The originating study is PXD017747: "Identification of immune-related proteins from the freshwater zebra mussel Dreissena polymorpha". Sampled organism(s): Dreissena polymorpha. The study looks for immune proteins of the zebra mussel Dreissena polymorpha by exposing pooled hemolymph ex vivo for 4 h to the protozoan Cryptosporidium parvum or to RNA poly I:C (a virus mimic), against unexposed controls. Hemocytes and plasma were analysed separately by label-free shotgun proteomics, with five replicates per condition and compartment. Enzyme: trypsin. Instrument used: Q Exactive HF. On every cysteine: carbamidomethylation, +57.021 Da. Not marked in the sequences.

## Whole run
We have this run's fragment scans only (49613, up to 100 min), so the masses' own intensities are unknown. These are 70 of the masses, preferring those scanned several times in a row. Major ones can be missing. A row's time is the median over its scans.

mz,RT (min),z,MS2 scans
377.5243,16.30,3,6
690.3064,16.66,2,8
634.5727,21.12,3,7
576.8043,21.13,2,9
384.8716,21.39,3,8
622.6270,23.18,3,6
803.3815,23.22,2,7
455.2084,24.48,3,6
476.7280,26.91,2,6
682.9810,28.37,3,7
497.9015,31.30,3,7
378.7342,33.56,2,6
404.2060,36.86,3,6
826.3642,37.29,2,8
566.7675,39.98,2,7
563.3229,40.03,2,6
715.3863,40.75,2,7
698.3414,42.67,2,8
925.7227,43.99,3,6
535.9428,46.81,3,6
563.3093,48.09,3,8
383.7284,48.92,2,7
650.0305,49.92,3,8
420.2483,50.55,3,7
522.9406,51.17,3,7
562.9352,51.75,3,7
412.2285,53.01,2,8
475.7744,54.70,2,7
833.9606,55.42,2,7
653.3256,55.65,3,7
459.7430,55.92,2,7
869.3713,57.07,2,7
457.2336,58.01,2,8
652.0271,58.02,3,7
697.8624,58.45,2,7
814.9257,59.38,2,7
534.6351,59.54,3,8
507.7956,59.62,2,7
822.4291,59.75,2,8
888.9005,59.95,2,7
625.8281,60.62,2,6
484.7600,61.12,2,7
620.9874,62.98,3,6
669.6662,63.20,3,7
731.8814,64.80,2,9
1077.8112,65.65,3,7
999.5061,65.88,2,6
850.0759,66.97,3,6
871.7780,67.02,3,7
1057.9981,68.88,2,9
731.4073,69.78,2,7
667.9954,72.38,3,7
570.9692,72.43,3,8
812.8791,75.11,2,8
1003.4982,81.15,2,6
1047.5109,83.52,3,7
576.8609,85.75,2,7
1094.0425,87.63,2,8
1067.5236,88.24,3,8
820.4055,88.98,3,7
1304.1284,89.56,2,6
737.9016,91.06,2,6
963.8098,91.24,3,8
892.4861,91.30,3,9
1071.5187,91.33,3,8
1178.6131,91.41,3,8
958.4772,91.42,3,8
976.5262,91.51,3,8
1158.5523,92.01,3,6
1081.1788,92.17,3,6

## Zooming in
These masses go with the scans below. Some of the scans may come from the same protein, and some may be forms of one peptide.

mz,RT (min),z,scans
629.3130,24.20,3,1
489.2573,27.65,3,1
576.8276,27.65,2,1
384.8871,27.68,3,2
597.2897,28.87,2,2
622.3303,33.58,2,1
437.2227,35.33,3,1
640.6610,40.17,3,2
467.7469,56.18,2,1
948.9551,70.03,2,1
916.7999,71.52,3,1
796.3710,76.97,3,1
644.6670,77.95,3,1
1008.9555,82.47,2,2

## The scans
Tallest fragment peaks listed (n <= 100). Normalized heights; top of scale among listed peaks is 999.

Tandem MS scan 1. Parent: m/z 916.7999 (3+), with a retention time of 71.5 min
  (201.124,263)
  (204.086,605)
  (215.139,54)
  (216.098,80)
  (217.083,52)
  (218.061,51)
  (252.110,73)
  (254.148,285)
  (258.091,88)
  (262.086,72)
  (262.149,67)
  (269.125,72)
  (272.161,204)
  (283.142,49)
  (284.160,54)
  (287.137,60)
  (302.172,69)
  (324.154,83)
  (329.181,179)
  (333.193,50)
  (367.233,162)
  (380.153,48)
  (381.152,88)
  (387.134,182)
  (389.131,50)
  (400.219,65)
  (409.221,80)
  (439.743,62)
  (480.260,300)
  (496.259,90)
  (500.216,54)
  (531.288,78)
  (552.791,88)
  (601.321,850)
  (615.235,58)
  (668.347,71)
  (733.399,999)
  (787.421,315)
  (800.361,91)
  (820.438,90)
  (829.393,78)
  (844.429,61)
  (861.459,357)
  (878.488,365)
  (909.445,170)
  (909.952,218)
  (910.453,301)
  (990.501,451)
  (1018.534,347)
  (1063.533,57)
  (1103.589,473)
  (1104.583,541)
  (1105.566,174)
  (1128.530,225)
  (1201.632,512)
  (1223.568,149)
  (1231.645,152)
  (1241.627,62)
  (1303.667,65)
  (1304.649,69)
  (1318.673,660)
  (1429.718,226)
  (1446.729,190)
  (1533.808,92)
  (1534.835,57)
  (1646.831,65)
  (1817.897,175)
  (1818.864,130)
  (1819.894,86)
Putative peptide: ISEGQTVTLPCEIDGKPTPNIYWK as its M+2 isotope (90%)
From: Uncharacterized protein (DPMN_120487, A0A9D4GJW0)
Peak assignments:
201.124	b2
302.172	a3
333.193	y2
496.259	y3
820.438	y6
909.445	y15^2
909.952	y15^2 isotope
910.453	precursor-17^3
1018.534	y8
1318.673	y11
1817.897	y15

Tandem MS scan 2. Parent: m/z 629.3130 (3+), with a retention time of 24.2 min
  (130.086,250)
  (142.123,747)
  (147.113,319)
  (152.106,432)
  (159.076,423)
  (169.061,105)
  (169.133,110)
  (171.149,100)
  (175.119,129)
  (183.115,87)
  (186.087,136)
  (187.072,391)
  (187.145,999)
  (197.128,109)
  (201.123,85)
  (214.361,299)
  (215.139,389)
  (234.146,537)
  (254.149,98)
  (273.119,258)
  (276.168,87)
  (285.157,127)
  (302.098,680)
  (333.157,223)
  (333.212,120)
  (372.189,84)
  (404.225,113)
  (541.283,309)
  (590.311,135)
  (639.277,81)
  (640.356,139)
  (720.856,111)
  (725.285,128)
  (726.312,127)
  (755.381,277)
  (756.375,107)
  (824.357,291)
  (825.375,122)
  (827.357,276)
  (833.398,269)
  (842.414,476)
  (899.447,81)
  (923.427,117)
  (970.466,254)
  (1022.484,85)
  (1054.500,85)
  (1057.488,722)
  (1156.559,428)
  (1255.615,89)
Putative peptide: LTGSSGQVVSHNEEQVSK (99%)
From: Fibrinogen C-terminal domain-containing protein (DPMN_188465, A0A9D4DT07)
Peak assignments:
130.086	y1-17
147.113	y1
159.076	int TG
186.087	int GQ
187.145	a2
197.128	b2-18
215.139	b2
234.146	y2
254.149	b3-18
273.119	int SGQ
285.157	int GQV
333.212	y3
372.189	int SGQV
590.311	y5
720.856	y13^2
833.398	y7
899.447	b10-17
970.466	y8
1057.488	y9
1156.559	y10
1255.615	y11

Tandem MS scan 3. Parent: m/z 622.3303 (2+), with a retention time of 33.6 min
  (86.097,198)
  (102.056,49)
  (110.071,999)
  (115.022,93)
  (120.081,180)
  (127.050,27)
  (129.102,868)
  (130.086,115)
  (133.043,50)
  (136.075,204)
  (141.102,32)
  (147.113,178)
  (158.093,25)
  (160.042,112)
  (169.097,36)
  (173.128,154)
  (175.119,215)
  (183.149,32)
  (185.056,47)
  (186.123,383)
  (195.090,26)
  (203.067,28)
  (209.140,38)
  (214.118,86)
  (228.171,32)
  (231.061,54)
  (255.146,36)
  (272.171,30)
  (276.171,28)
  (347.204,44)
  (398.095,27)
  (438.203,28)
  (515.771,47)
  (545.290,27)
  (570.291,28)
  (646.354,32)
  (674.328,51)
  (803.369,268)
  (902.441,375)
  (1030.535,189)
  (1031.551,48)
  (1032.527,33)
Putative peptide: NVKVEECLPR (90%)
From: Uncharacterized protein (DPMN_120487, A0A9D4GJW0)
Peak assignments:
86.097	immonium L/I
102.056	immonium E
133.043	immonium C(cam)
158.093	y1-17
175.119	y1
186.123	a2
214.118	b2
255.146	y2-17
272.171	y2
515.771	y8^2
545.290	y4
674.328	y5
803.369	y6
902.441	y7
1030.535	y8

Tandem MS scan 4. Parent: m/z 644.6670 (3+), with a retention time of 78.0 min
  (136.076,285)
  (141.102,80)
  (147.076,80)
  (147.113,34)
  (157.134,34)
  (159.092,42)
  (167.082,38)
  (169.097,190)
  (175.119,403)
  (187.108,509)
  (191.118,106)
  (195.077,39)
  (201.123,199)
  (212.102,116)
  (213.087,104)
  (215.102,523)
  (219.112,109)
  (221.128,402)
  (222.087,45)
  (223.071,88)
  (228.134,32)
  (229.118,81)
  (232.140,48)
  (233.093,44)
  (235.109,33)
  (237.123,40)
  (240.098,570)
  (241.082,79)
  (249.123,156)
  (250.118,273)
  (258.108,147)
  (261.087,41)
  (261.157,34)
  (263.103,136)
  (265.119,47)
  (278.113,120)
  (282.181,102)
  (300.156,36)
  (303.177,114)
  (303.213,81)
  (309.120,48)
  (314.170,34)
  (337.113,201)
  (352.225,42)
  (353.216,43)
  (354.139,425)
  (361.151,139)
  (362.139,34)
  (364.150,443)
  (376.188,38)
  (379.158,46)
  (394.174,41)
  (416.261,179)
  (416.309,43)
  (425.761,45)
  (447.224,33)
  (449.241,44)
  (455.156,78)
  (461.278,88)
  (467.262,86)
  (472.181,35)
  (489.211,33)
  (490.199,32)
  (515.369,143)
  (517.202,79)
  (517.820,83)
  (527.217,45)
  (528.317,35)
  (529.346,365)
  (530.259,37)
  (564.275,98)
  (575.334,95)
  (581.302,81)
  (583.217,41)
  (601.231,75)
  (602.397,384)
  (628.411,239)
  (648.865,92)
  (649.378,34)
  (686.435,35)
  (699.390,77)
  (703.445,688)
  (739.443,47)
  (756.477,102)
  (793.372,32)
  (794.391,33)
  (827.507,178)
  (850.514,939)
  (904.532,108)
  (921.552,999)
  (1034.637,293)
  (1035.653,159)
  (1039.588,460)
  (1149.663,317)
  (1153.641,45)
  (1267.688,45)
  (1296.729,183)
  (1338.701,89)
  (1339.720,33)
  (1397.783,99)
Putative peptide: EQNYTFDIAFTSVLKR (99%)
From: Phosphoglycerate mutase (DPMN_164016, A0A9D4ESX3)
Peak assignments:
136.076	immonium Y
169.097	int SV-18
175.119	y1
187.108	int SV
191.118	int AF-28
201.123	int DI-28
219.112	int AF
221.128	int TF-28
229.118	int DI
235.109	int FD-28
237.123	int YT-28
240.098	b2-18
241.082	b2-17
249.123	int TF
250.118	int NY-28
258.108	b2
263.103	int FD
265.119	int YT
278.113	int NY
300.156	int DIA
303.213	y2
352.225	y6^2
354.139	b3-18
361.151	int NYT-18
364.150	int TFD
376.188	int FDI
379.158	int NYT
425.761	y7^2
447.224	int FDIA
461.278	y8^2
515.369	y4
517.202	b4-18
517.820	y9^2
527.217	int YTFD
575.334	y10^2
602.397	y5
648.865	y11^2
699.390	y12^2
703.445	y6
850.514	y7
904.532	y8-17
921.552	y8
1034.637	y9
1149.663	y10
1296.729	y11
1397.783	y12

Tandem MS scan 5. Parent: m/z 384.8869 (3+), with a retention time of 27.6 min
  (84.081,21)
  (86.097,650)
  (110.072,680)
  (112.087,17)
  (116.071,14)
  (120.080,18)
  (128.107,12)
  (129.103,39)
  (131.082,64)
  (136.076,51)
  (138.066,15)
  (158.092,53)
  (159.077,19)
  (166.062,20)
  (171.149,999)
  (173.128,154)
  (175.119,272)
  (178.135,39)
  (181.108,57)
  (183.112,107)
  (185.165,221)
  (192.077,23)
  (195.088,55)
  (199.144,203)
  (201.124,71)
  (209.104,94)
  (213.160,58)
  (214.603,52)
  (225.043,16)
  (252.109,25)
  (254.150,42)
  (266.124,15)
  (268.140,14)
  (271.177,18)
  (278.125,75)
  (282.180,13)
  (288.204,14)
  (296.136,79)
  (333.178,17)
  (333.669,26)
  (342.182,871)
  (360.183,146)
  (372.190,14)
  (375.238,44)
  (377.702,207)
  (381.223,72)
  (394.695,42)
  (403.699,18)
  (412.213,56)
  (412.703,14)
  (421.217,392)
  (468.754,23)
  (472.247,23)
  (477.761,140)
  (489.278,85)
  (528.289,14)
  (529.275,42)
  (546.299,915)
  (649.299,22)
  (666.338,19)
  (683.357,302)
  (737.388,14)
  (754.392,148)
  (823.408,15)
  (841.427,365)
Putative peptide: VVISAHGNSLR (99%)
From: Phosphoglycerate mutase (DPMN_164016, A0A9D4ESX3)
Peak assignments:
86.097	immonium L/I
110.072	immonium H
112.087	immonium R-17
131.082	int SA-28
158.092	y1-17
159.077	int SA
171.149	a2
173.128	int IS-28
175.119	y1
181.108	int AH-28
183.112	int IS-18
185.165	int VI-28
195.088	int HG
199.144	b2
201.124	int IS
209.104	int AH
213.160	int VI
266.124	int AHG
271.177	y2-17
278.125	int SAH-18
288.204	y2
296.136	int SAH
333.178	y6-18^2
333.669	y6-17^2
342.182	y6^2
372.190	int GNSL
375.238	y3
377.702	y7^2
412.213	y8-18^2
412.703	y8-17^2
421.217	y8^2
468.754	y9-18^2
472.247	y4-17
477.761	y9^2
489.278	y4
528.289	y5-18
529.275	y5-17
546.299	y5
666.338	y6-17
683.357	y6
754.392	y7
841.427	y8

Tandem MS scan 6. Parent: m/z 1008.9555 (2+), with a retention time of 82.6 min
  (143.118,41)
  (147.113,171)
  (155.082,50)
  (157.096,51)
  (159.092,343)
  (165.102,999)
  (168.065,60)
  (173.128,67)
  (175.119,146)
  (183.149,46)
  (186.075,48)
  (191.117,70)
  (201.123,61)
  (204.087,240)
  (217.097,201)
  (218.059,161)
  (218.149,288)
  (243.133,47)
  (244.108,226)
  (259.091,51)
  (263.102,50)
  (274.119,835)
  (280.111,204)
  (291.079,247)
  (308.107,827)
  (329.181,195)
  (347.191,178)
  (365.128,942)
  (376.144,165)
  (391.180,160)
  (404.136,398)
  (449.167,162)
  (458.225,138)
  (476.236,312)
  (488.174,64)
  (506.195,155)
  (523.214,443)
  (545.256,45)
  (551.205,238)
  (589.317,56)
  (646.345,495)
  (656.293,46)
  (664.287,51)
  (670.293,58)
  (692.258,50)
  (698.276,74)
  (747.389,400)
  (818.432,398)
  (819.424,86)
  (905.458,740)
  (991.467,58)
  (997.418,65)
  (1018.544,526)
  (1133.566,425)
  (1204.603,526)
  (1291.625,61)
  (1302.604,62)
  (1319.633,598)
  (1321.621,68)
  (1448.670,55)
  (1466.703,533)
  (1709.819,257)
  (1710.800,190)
Putative peptide: FCGWFDADLSATGLEEAK (99%)
From: Phosphoglycerate mutase (DPMN_164016, A0A9D4ESX3)
Peak assignments:
147.113	y1
159.092	immonium W
201.123	y2-17
218.059	int CG
218.149	y2
243.133	int LE
244.108	int GW
259.091	int EE
263.102	int FD
280.111	a2
308.107	b2
329.181	y3-18
347.191	y3
365.128	b3
404.136	int CGW
449.167	int FDAD
458.225	y4-18
476.236	y4
523.214	a4
551.205	b4
589.317	y5
646.345	y6
698.276	b5
747.389	y7
818.432	y8
905.458	y9
1018.544	y10
1133.566	y11
1204.603	y12
1302.604	y13-17
1319.633	y13
1466.703	y14
1709.819	y16

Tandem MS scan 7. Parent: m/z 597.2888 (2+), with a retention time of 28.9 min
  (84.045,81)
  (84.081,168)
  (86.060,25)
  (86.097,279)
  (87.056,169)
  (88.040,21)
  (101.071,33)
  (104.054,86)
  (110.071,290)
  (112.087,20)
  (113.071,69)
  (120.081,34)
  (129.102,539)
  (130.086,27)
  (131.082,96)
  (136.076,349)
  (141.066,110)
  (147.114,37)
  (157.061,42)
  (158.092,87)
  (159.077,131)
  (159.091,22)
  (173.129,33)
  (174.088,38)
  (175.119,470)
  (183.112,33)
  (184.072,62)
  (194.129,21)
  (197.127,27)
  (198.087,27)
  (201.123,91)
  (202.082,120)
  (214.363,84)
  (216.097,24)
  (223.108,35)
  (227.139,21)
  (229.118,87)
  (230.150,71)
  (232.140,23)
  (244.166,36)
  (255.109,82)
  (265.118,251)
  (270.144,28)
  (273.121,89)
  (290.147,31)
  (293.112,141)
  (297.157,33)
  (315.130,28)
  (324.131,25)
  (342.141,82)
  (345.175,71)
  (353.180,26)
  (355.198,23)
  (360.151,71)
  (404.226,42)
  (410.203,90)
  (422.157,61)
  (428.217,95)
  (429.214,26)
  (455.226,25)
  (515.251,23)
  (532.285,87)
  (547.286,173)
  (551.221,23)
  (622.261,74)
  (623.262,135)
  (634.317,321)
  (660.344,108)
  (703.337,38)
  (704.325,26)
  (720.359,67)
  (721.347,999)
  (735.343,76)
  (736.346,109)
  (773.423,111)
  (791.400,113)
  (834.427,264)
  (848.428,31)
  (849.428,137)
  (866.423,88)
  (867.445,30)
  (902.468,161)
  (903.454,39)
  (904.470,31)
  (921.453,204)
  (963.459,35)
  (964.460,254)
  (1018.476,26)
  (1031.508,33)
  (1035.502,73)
Putative peptide: GTNSLSSGSIDR (99%)
From: Uncharacterized protein (DPMN_120487, A0A9D4GJW0)
Peak assignments:
86.097	immonium L/I
87.056	immonium N
88.040	immonium D
112.087	immonium R-17
131.082	a2
141.066	b2-18
158.092	y1-17
159.077	b2
173.129	int SL-28
174.088	int NS-28
175.119	y1
183.112	int SL-18
184.072	int NS-18
198.087	int TN-18
201.123	int SL
202.082	int NS
216.097	int TN
229.118	int ID
255.109	b3-18
273.121	b3
290.147	y2
342.141	b4-18
345.175	int LSSG
360.151	b4
455.226	b5-18
547.286	y5
634.317	y6
703.337	y7-18
704.325	b8
721.347	y7
834.427	y8
903.454	y9-18
921.453	y9
1018.476	y10-17
1035.502	y10

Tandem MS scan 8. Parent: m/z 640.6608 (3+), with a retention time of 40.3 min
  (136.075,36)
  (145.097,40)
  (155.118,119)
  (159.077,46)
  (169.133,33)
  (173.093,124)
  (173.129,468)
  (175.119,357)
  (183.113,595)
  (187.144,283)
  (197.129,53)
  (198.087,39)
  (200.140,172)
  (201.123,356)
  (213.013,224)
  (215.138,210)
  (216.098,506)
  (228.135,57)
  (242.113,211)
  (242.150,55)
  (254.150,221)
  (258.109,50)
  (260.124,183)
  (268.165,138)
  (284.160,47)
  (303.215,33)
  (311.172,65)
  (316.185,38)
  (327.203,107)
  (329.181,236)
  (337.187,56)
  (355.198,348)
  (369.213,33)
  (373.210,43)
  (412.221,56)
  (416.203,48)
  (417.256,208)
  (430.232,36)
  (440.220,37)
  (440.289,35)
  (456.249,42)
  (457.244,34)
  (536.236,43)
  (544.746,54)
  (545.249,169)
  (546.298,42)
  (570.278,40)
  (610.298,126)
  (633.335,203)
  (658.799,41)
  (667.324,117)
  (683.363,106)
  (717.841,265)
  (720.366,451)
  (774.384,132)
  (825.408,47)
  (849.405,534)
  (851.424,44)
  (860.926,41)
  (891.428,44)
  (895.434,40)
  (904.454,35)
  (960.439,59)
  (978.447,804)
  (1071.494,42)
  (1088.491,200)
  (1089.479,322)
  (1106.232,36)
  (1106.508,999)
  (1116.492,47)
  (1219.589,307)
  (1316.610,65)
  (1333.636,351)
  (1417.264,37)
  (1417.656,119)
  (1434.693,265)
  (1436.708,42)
Putative peptide: LSATITNIQEESSENKR (75%)
Peak assignments:
145.097	int AT-28
159.077	int SA
173.093	int AT
173.129	a2
175.119	y1
183.113	b2-18
187.144	int TI-28
197.129	int TI-18
198.087	int TN-18
200.140	int NI-28
201.123	b2
215.138	int TI
216.098	int TN
228.135	int NI
242.113	int SAT-18
242.150	int IQ
254.150	b3-18
258.109	int QE
260.124	int SAT
303.215	y2
311.172	int ITN-18
316.185	int TIT
329.181	int ITN
355.198	b4-18
373.210	b4
416.203	y7-18^2
417.256	y3
430.232	int TITN
544.746	y9-18^2
545.249	y9-17^2
546.298	y4
610.298	y10^2
633.335	y5
658.799	y11-17^2
667.324	y11^2
683.363	b7-18
717.841	y12^2
720.366	y6
774.384	y13^2
849.405	y7
851.424	y15-18^2
895.434	y16-17^2
960.439	y8-18
978.447	y8
1088.491	y9-18
1089.479	y9-17
1106.508	y9
1219.589	y10
1316.610	y11-17
1333.636	y11
1417.656	y12-17
1434.693	y12

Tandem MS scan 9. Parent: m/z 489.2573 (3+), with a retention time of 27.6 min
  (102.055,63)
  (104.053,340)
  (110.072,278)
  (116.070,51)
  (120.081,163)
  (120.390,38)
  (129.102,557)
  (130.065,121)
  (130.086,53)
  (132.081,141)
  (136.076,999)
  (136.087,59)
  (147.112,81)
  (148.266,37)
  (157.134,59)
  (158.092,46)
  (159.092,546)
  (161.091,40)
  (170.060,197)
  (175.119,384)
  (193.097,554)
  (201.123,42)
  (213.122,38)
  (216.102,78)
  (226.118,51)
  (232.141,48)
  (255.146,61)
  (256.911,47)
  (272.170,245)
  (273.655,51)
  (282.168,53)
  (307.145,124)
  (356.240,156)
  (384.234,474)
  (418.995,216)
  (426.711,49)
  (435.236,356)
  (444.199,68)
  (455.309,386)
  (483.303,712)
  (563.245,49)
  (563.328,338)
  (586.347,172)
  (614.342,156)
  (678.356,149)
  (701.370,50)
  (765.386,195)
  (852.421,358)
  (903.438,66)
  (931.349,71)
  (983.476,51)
Putative peptide: RGGLVMSSDKYPR (99%)
From: Uncharacterized protein (DPMN_120487, A0A9D4GJW0)
Peak assignments:
104.053	immonium M
136.076	immonium Y
158.092	y1-17
175.119	y1
255.146	y2-17
272.170	y2
273.655	y4-17^2
282.168	y4^2
356.240	a4
384.234	b4
426.711	y7^2
435.236	y3
455.309	a5
483.303	b5
563.328	y4
586.347	a6
614.342	b6
678.356	y5
701.370	b7
765.386	y6
852.421	y7
903.438	b9
983.476	y8

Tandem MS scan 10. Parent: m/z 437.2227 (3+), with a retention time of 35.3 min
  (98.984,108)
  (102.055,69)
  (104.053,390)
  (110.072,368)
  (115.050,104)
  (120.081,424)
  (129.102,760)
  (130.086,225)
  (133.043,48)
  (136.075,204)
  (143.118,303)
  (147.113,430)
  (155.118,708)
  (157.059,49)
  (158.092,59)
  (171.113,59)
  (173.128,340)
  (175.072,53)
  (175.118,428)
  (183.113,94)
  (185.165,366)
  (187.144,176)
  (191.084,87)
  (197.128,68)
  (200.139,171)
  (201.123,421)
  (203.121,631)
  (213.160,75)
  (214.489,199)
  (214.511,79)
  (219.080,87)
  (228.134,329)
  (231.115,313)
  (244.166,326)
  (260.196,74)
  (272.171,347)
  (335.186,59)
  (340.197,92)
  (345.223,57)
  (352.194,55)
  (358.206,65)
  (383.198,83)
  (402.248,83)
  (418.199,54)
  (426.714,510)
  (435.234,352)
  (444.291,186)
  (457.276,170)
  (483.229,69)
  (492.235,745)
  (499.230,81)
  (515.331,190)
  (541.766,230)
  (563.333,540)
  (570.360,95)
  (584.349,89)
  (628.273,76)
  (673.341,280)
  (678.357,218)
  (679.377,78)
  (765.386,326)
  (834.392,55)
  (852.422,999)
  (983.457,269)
Relative to scan 9, this peptide measures about 156.10 Da lighter. Recurring here: that scan's y2, y3, y4, y5, y6, y7, y7^2 and y8. Moved by the same mass: scan 9's b4 to 228.134 (b3 here).
Putative peptide: GGLVMSSDKYPR (99%)
From: Uncharacterized protein (DPMN_120487, A0A9D4GJW0)
Peak assignments:
104.053	immonium M
115.050	b2
136.075	immonium Y
143.118	int GL-28
157.059	int SS-18
158.092	y1-17
171.113	int GL
175.072	int SS
175.118	y1
185.165	int LV-28
191.084	int MS-28
200.139	a3
203.121	int VM-28
213.160	int LV
219.080	int MS
228.134	b3
231.115	int VM
272.171	y2
383.198	y6^2
418.199	y7-17^2
426.714	y7^2
435.234	y3
483.229	y8-18^2
492.235	y8^2
541.766	y9^2
563.333	y4
678.357	y5
765.386	y6
852.422	y7
983.457	y8

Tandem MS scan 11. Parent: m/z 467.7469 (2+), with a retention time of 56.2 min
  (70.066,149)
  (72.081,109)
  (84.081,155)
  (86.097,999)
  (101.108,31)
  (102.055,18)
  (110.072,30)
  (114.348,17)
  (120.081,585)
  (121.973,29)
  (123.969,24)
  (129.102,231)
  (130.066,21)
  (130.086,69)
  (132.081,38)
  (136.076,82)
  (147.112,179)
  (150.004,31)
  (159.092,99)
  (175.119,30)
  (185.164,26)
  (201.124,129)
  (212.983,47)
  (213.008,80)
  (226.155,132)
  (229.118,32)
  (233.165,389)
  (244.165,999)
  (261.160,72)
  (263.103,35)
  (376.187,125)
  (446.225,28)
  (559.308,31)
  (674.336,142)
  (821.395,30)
Putative peptide: LFDISDPK (99%)
From: Uncharacterized protein (DPMN_120487, A0A9D4GJW0)
Peak assignments:
70.066	immonium P
84.081	immonium K-17
86.097	immonium L/I
101.108	immonium K
120.081	immonium F
129.102	y1-18
130.086	y1-17
147.112	y1
201.124	int IS
226.155	y2-18
229.118	int DI
233.165	a2
244.165	y2
261.160	b2
263.103	int FD
376.187	b3
446.225	y4
559.308	y5
674.336	y6

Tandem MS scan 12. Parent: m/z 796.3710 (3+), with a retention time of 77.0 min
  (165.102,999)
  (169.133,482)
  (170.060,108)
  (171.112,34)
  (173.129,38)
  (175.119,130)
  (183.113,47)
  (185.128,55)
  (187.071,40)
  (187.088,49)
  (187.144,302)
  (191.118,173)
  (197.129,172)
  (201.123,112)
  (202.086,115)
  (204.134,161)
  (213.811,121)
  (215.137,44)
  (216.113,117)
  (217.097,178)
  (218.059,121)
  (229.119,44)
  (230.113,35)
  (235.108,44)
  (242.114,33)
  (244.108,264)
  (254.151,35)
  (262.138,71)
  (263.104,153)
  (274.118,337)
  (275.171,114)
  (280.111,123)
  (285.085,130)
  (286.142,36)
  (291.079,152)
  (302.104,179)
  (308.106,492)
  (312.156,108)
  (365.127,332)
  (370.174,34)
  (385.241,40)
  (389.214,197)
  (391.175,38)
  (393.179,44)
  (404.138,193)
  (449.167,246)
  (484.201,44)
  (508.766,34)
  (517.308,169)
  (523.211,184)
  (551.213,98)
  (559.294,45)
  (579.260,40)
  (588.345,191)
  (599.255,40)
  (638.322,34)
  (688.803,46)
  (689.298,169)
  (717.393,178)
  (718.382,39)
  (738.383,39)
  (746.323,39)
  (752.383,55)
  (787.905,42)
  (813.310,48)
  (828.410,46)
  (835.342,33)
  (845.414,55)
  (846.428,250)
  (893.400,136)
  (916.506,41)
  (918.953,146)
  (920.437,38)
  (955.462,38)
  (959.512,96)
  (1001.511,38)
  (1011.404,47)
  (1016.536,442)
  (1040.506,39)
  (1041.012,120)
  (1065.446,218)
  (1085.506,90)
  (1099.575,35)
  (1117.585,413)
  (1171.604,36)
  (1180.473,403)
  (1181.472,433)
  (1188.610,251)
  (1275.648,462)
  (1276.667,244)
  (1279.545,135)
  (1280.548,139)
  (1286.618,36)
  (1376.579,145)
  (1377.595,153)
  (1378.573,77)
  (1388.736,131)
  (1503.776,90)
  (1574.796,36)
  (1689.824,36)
Relative to scan 6, this peptide measures about 370.19 Da heavier. Recurring here: scan 6's b2, b3 and b4. Moved by the same mass: that scan's y1 to 517.308 (y5 here), y2 to 588.345 (y6 here), y3 to 717.393 (y7 here), y4 to 846.428 (y8 here), y5 to 959.512 (y9 here).
Putative peptide: FCGWFDADLSATGLEEAKNAGK (99%)
From: Phosphoglycerate mutase (DPMN_164016, A0A9D4ESX3)
Peak assignments:
204.134	y2
230.113	int ATG
275.171	y3
280.111	a2
308.106	b2
365.127	b3
389.214	y4
391.175	int GWF
404.138	int CGW
449.167	int FDAD
508.766	y10^2
517.308	y5
523.211	a4
551.213	b4
559.294	y11^2
588.345	y6
638.322	y13^2
717.393	y7
752.383	y15^2
787.905	y16^2
813.310	b6
828.410	y8-18
845.414	y17^2
846.428	y8
918.953	y18^2
959.512	y9
1016.536	y10
1040.506	y20^2
1099.575	y11-18
1117.585	y11
1171.604	y12-17
1181.472	b10-18
1188.610	y12
1275.648	y13
1388.736	y14
1503.776	y15
1574.796	y16
1689.824	y17
Likely co-fragmented peptide: TIPVDGDFFCYTR/2 at m/z 795.87, with y1 175.119, b2 215.137, y4 599.255, y5 746.323, y6 893.400, y8 1065.446, y9 1180.473, y10 1279.545

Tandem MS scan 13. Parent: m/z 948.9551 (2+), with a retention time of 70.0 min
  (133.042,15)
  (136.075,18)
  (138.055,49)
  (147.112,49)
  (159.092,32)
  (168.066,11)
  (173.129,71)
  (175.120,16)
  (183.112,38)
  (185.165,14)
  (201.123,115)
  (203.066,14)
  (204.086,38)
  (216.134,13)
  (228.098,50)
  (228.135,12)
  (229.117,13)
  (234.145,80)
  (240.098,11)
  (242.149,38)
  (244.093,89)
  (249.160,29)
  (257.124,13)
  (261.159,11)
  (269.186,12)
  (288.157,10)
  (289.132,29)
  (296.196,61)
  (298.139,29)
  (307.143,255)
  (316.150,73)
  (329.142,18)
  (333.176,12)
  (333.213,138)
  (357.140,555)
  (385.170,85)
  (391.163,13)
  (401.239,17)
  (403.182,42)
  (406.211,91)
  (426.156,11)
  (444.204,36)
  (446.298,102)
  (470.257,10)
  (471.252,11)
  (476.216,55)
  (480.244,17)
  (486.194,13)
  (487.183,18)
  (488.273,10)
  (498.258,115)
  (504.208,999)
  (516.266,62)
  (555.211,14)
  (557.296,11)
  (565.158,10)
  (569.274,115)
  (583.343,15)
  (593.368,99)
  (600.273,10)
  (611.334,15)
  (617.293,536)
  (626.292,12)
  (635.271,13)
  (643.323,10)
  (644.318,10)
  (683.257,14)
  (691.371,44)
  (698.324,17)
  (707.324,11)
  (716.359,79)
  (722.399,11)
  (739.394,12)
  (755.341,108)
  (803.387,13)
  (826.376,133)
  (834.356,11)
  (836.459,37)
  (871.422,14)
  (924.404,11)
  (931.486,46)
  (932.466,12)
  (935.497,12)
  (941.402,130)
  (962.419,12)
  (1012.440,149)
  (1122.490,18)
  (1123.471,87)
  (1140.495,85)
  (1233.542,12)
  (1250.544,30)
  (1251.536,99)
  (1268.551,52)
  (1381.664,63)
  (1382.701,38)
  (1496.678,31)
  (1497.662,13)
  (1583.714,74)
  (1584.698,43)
Putative peptide: LSISDLQQADAGEYVCK (99%)
From: Uncharacterized protein (DPMN_120487, A0A9D4GJW0)
Peak assignments:
133.042	immonium C(cam)
136.075	immonium Y
147.112	y1
173.129	a2
183.112	b2-18
201.123	b2
244.093	int DAG
288.157	int SIS
289.132	y2-18
296.196	b3-18
298.139	int ISD-18
307.143	y2
316.150	int ISD
401.239	b4
403.182	int SISD
406.211	y3
488.273	a5
498.258	b5-18
516.266	b5
569.274	y4
611.334	b6-18
739.394	b7-18
755.341	y6
826.376	y7
941.402	y8
1012.440	y9
1122.490	y10-18
1123.471	y10-17
1140.495	y10
1250.544	y11-18
1251.536	y11-17
1268.551	y11
1496.678	y13

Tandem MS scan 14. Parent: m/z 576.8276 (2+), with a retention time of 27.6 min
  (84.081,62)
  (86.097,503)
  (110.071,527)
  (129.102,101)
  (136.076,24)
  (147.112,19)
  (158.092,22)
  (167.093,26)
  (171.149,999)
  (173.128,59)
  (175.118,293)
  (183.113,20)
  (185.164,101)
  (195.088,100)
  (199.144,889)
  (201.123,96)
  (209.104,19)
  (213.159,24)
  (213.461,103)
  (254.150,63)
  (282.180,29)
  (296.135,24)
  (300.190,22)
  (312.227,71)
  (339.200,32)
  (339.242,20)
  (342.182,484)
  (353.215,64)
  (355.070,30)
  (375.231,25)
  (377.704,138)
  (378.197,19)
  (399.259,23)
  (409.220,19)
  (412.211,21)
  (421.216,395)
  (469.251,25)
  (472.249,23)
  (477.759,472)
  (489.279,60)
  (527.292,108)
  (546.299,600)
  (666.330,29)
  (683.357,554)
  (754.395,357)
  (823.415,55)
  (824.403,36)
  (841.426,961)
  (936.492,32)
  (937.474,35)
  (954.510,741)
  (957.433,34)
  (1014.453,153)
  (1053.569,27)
The same neutral mass as scan 5, at another charge and at about the same time. The peaks in common include scan 5's y5, y6, y6^2, y7, y7^2, y8, y8^2 and y9^2.
Putative peptide: VVISAHGNSLR (99%)
From: Phosphoglycerate mutase (DPMN_164016, A0A9D4ESX3)
Peak assignments:
86.097	immonium L/I
110.071	immonium H
158.092	y1-17
167.093	int HG-28
171.149	a2
173.128	int IS-28
175.118	y1
183.113	int IS-18
185.164	int VI-28
195.088	int HG
199.144	b2
201.123	int IS
209.104	int AH
213.159	int VI
282.180	int VIS-18
296.135	int SAH
300.190	int VIS
312.227	b3
342.182	y6^2
375.231	y3
377.704	y7^2
399.259	b4
409.220	int ISAH
412.211	y8-18^2
421.216	y8^2
472.249	y4-17
477.759	y9^2
489.279	y4
527.292	y10^2
546.299	y5
666.330	y6-17
683.357	y6
754.395	y7
823.415	y8-18
824.403	y8-17
841.426	y8
936.492	y9-18
937.474	y9-17
954.510	y9
1053.569	y10

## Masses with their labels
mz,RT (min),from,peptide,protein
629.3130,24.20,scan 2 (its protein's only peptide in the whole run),LTGSSGQVVSHNEEQVSK,Fibrinogen C-terminal domain-containing protein (A0A9D4DT07) (rests on one peptide)
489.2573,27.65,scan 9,RGGLVMSSDKYPR,Uncharacterized protein (A0A9D4GJW0)
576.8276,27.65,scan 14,VVISAHGNSLR,Phosphoglycerate mutase (A0A9D4ESX3)
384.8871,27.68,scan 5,VVISAHGNSLR,Phosphoglycerate mutase (A0A9D4ESX3)
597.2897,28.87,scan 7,GTNSLSSGSIDR,Uncharacterized protein (A0A9D4GJW0)
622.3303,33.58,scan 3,NVKVEECLPR,Uncharacterized protein (A0A9D4GJW0)
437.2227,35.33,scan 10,GGLVMSSDKYPR,Uncharacterized protein (A0A9D4GJW0)
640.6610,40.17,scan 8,LSATITNIQEESSENKR (uncertain),-
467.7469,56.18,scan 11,LFDISDPK,Uncharacterized protein (A0A9D4GJW0)
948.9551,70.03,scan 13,LSISDLQQADAGEYVCK,Uncharacterized protein (A0A9D4GJW0)
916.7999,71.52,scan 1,ISEGQTVTLPCEIDGKPTPNIYWK as its M+2 isotope,Uncharacterized protein (A0A9D4GJW0)
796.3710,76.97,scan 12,FCGWFDADLSATGLEEAKNAGK,Phosphoglycerate mutase (A0A9D4ESX3)
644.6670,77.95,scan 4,EQNYTFDIAFTSVLKR,Phosphoglycerate mutase (A0A9D4ESX3)
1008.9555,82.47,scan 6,FCGWFDADLSATGLEEAK,Phosphoglycerate mutase (A0A9D4ESX3)

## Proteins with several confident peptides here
- Scans 1, 3, 7, 9, 10, 11 and 13: 7 peptides of Uncharacterized protein (DPMN_120487, A0A9D4GJW0). These scans cover residues 73-80, 309-337, 450-486 and 629-638 of its 695 residues.
- Scans 4, 5, 6, 12 and 14: 4 peptides of Phosphoglycerate mutase (DPMN_164016, A0A9D4ESX3). These scans cover residues 23-44, 48-63 and 180-190 of its 251 residues.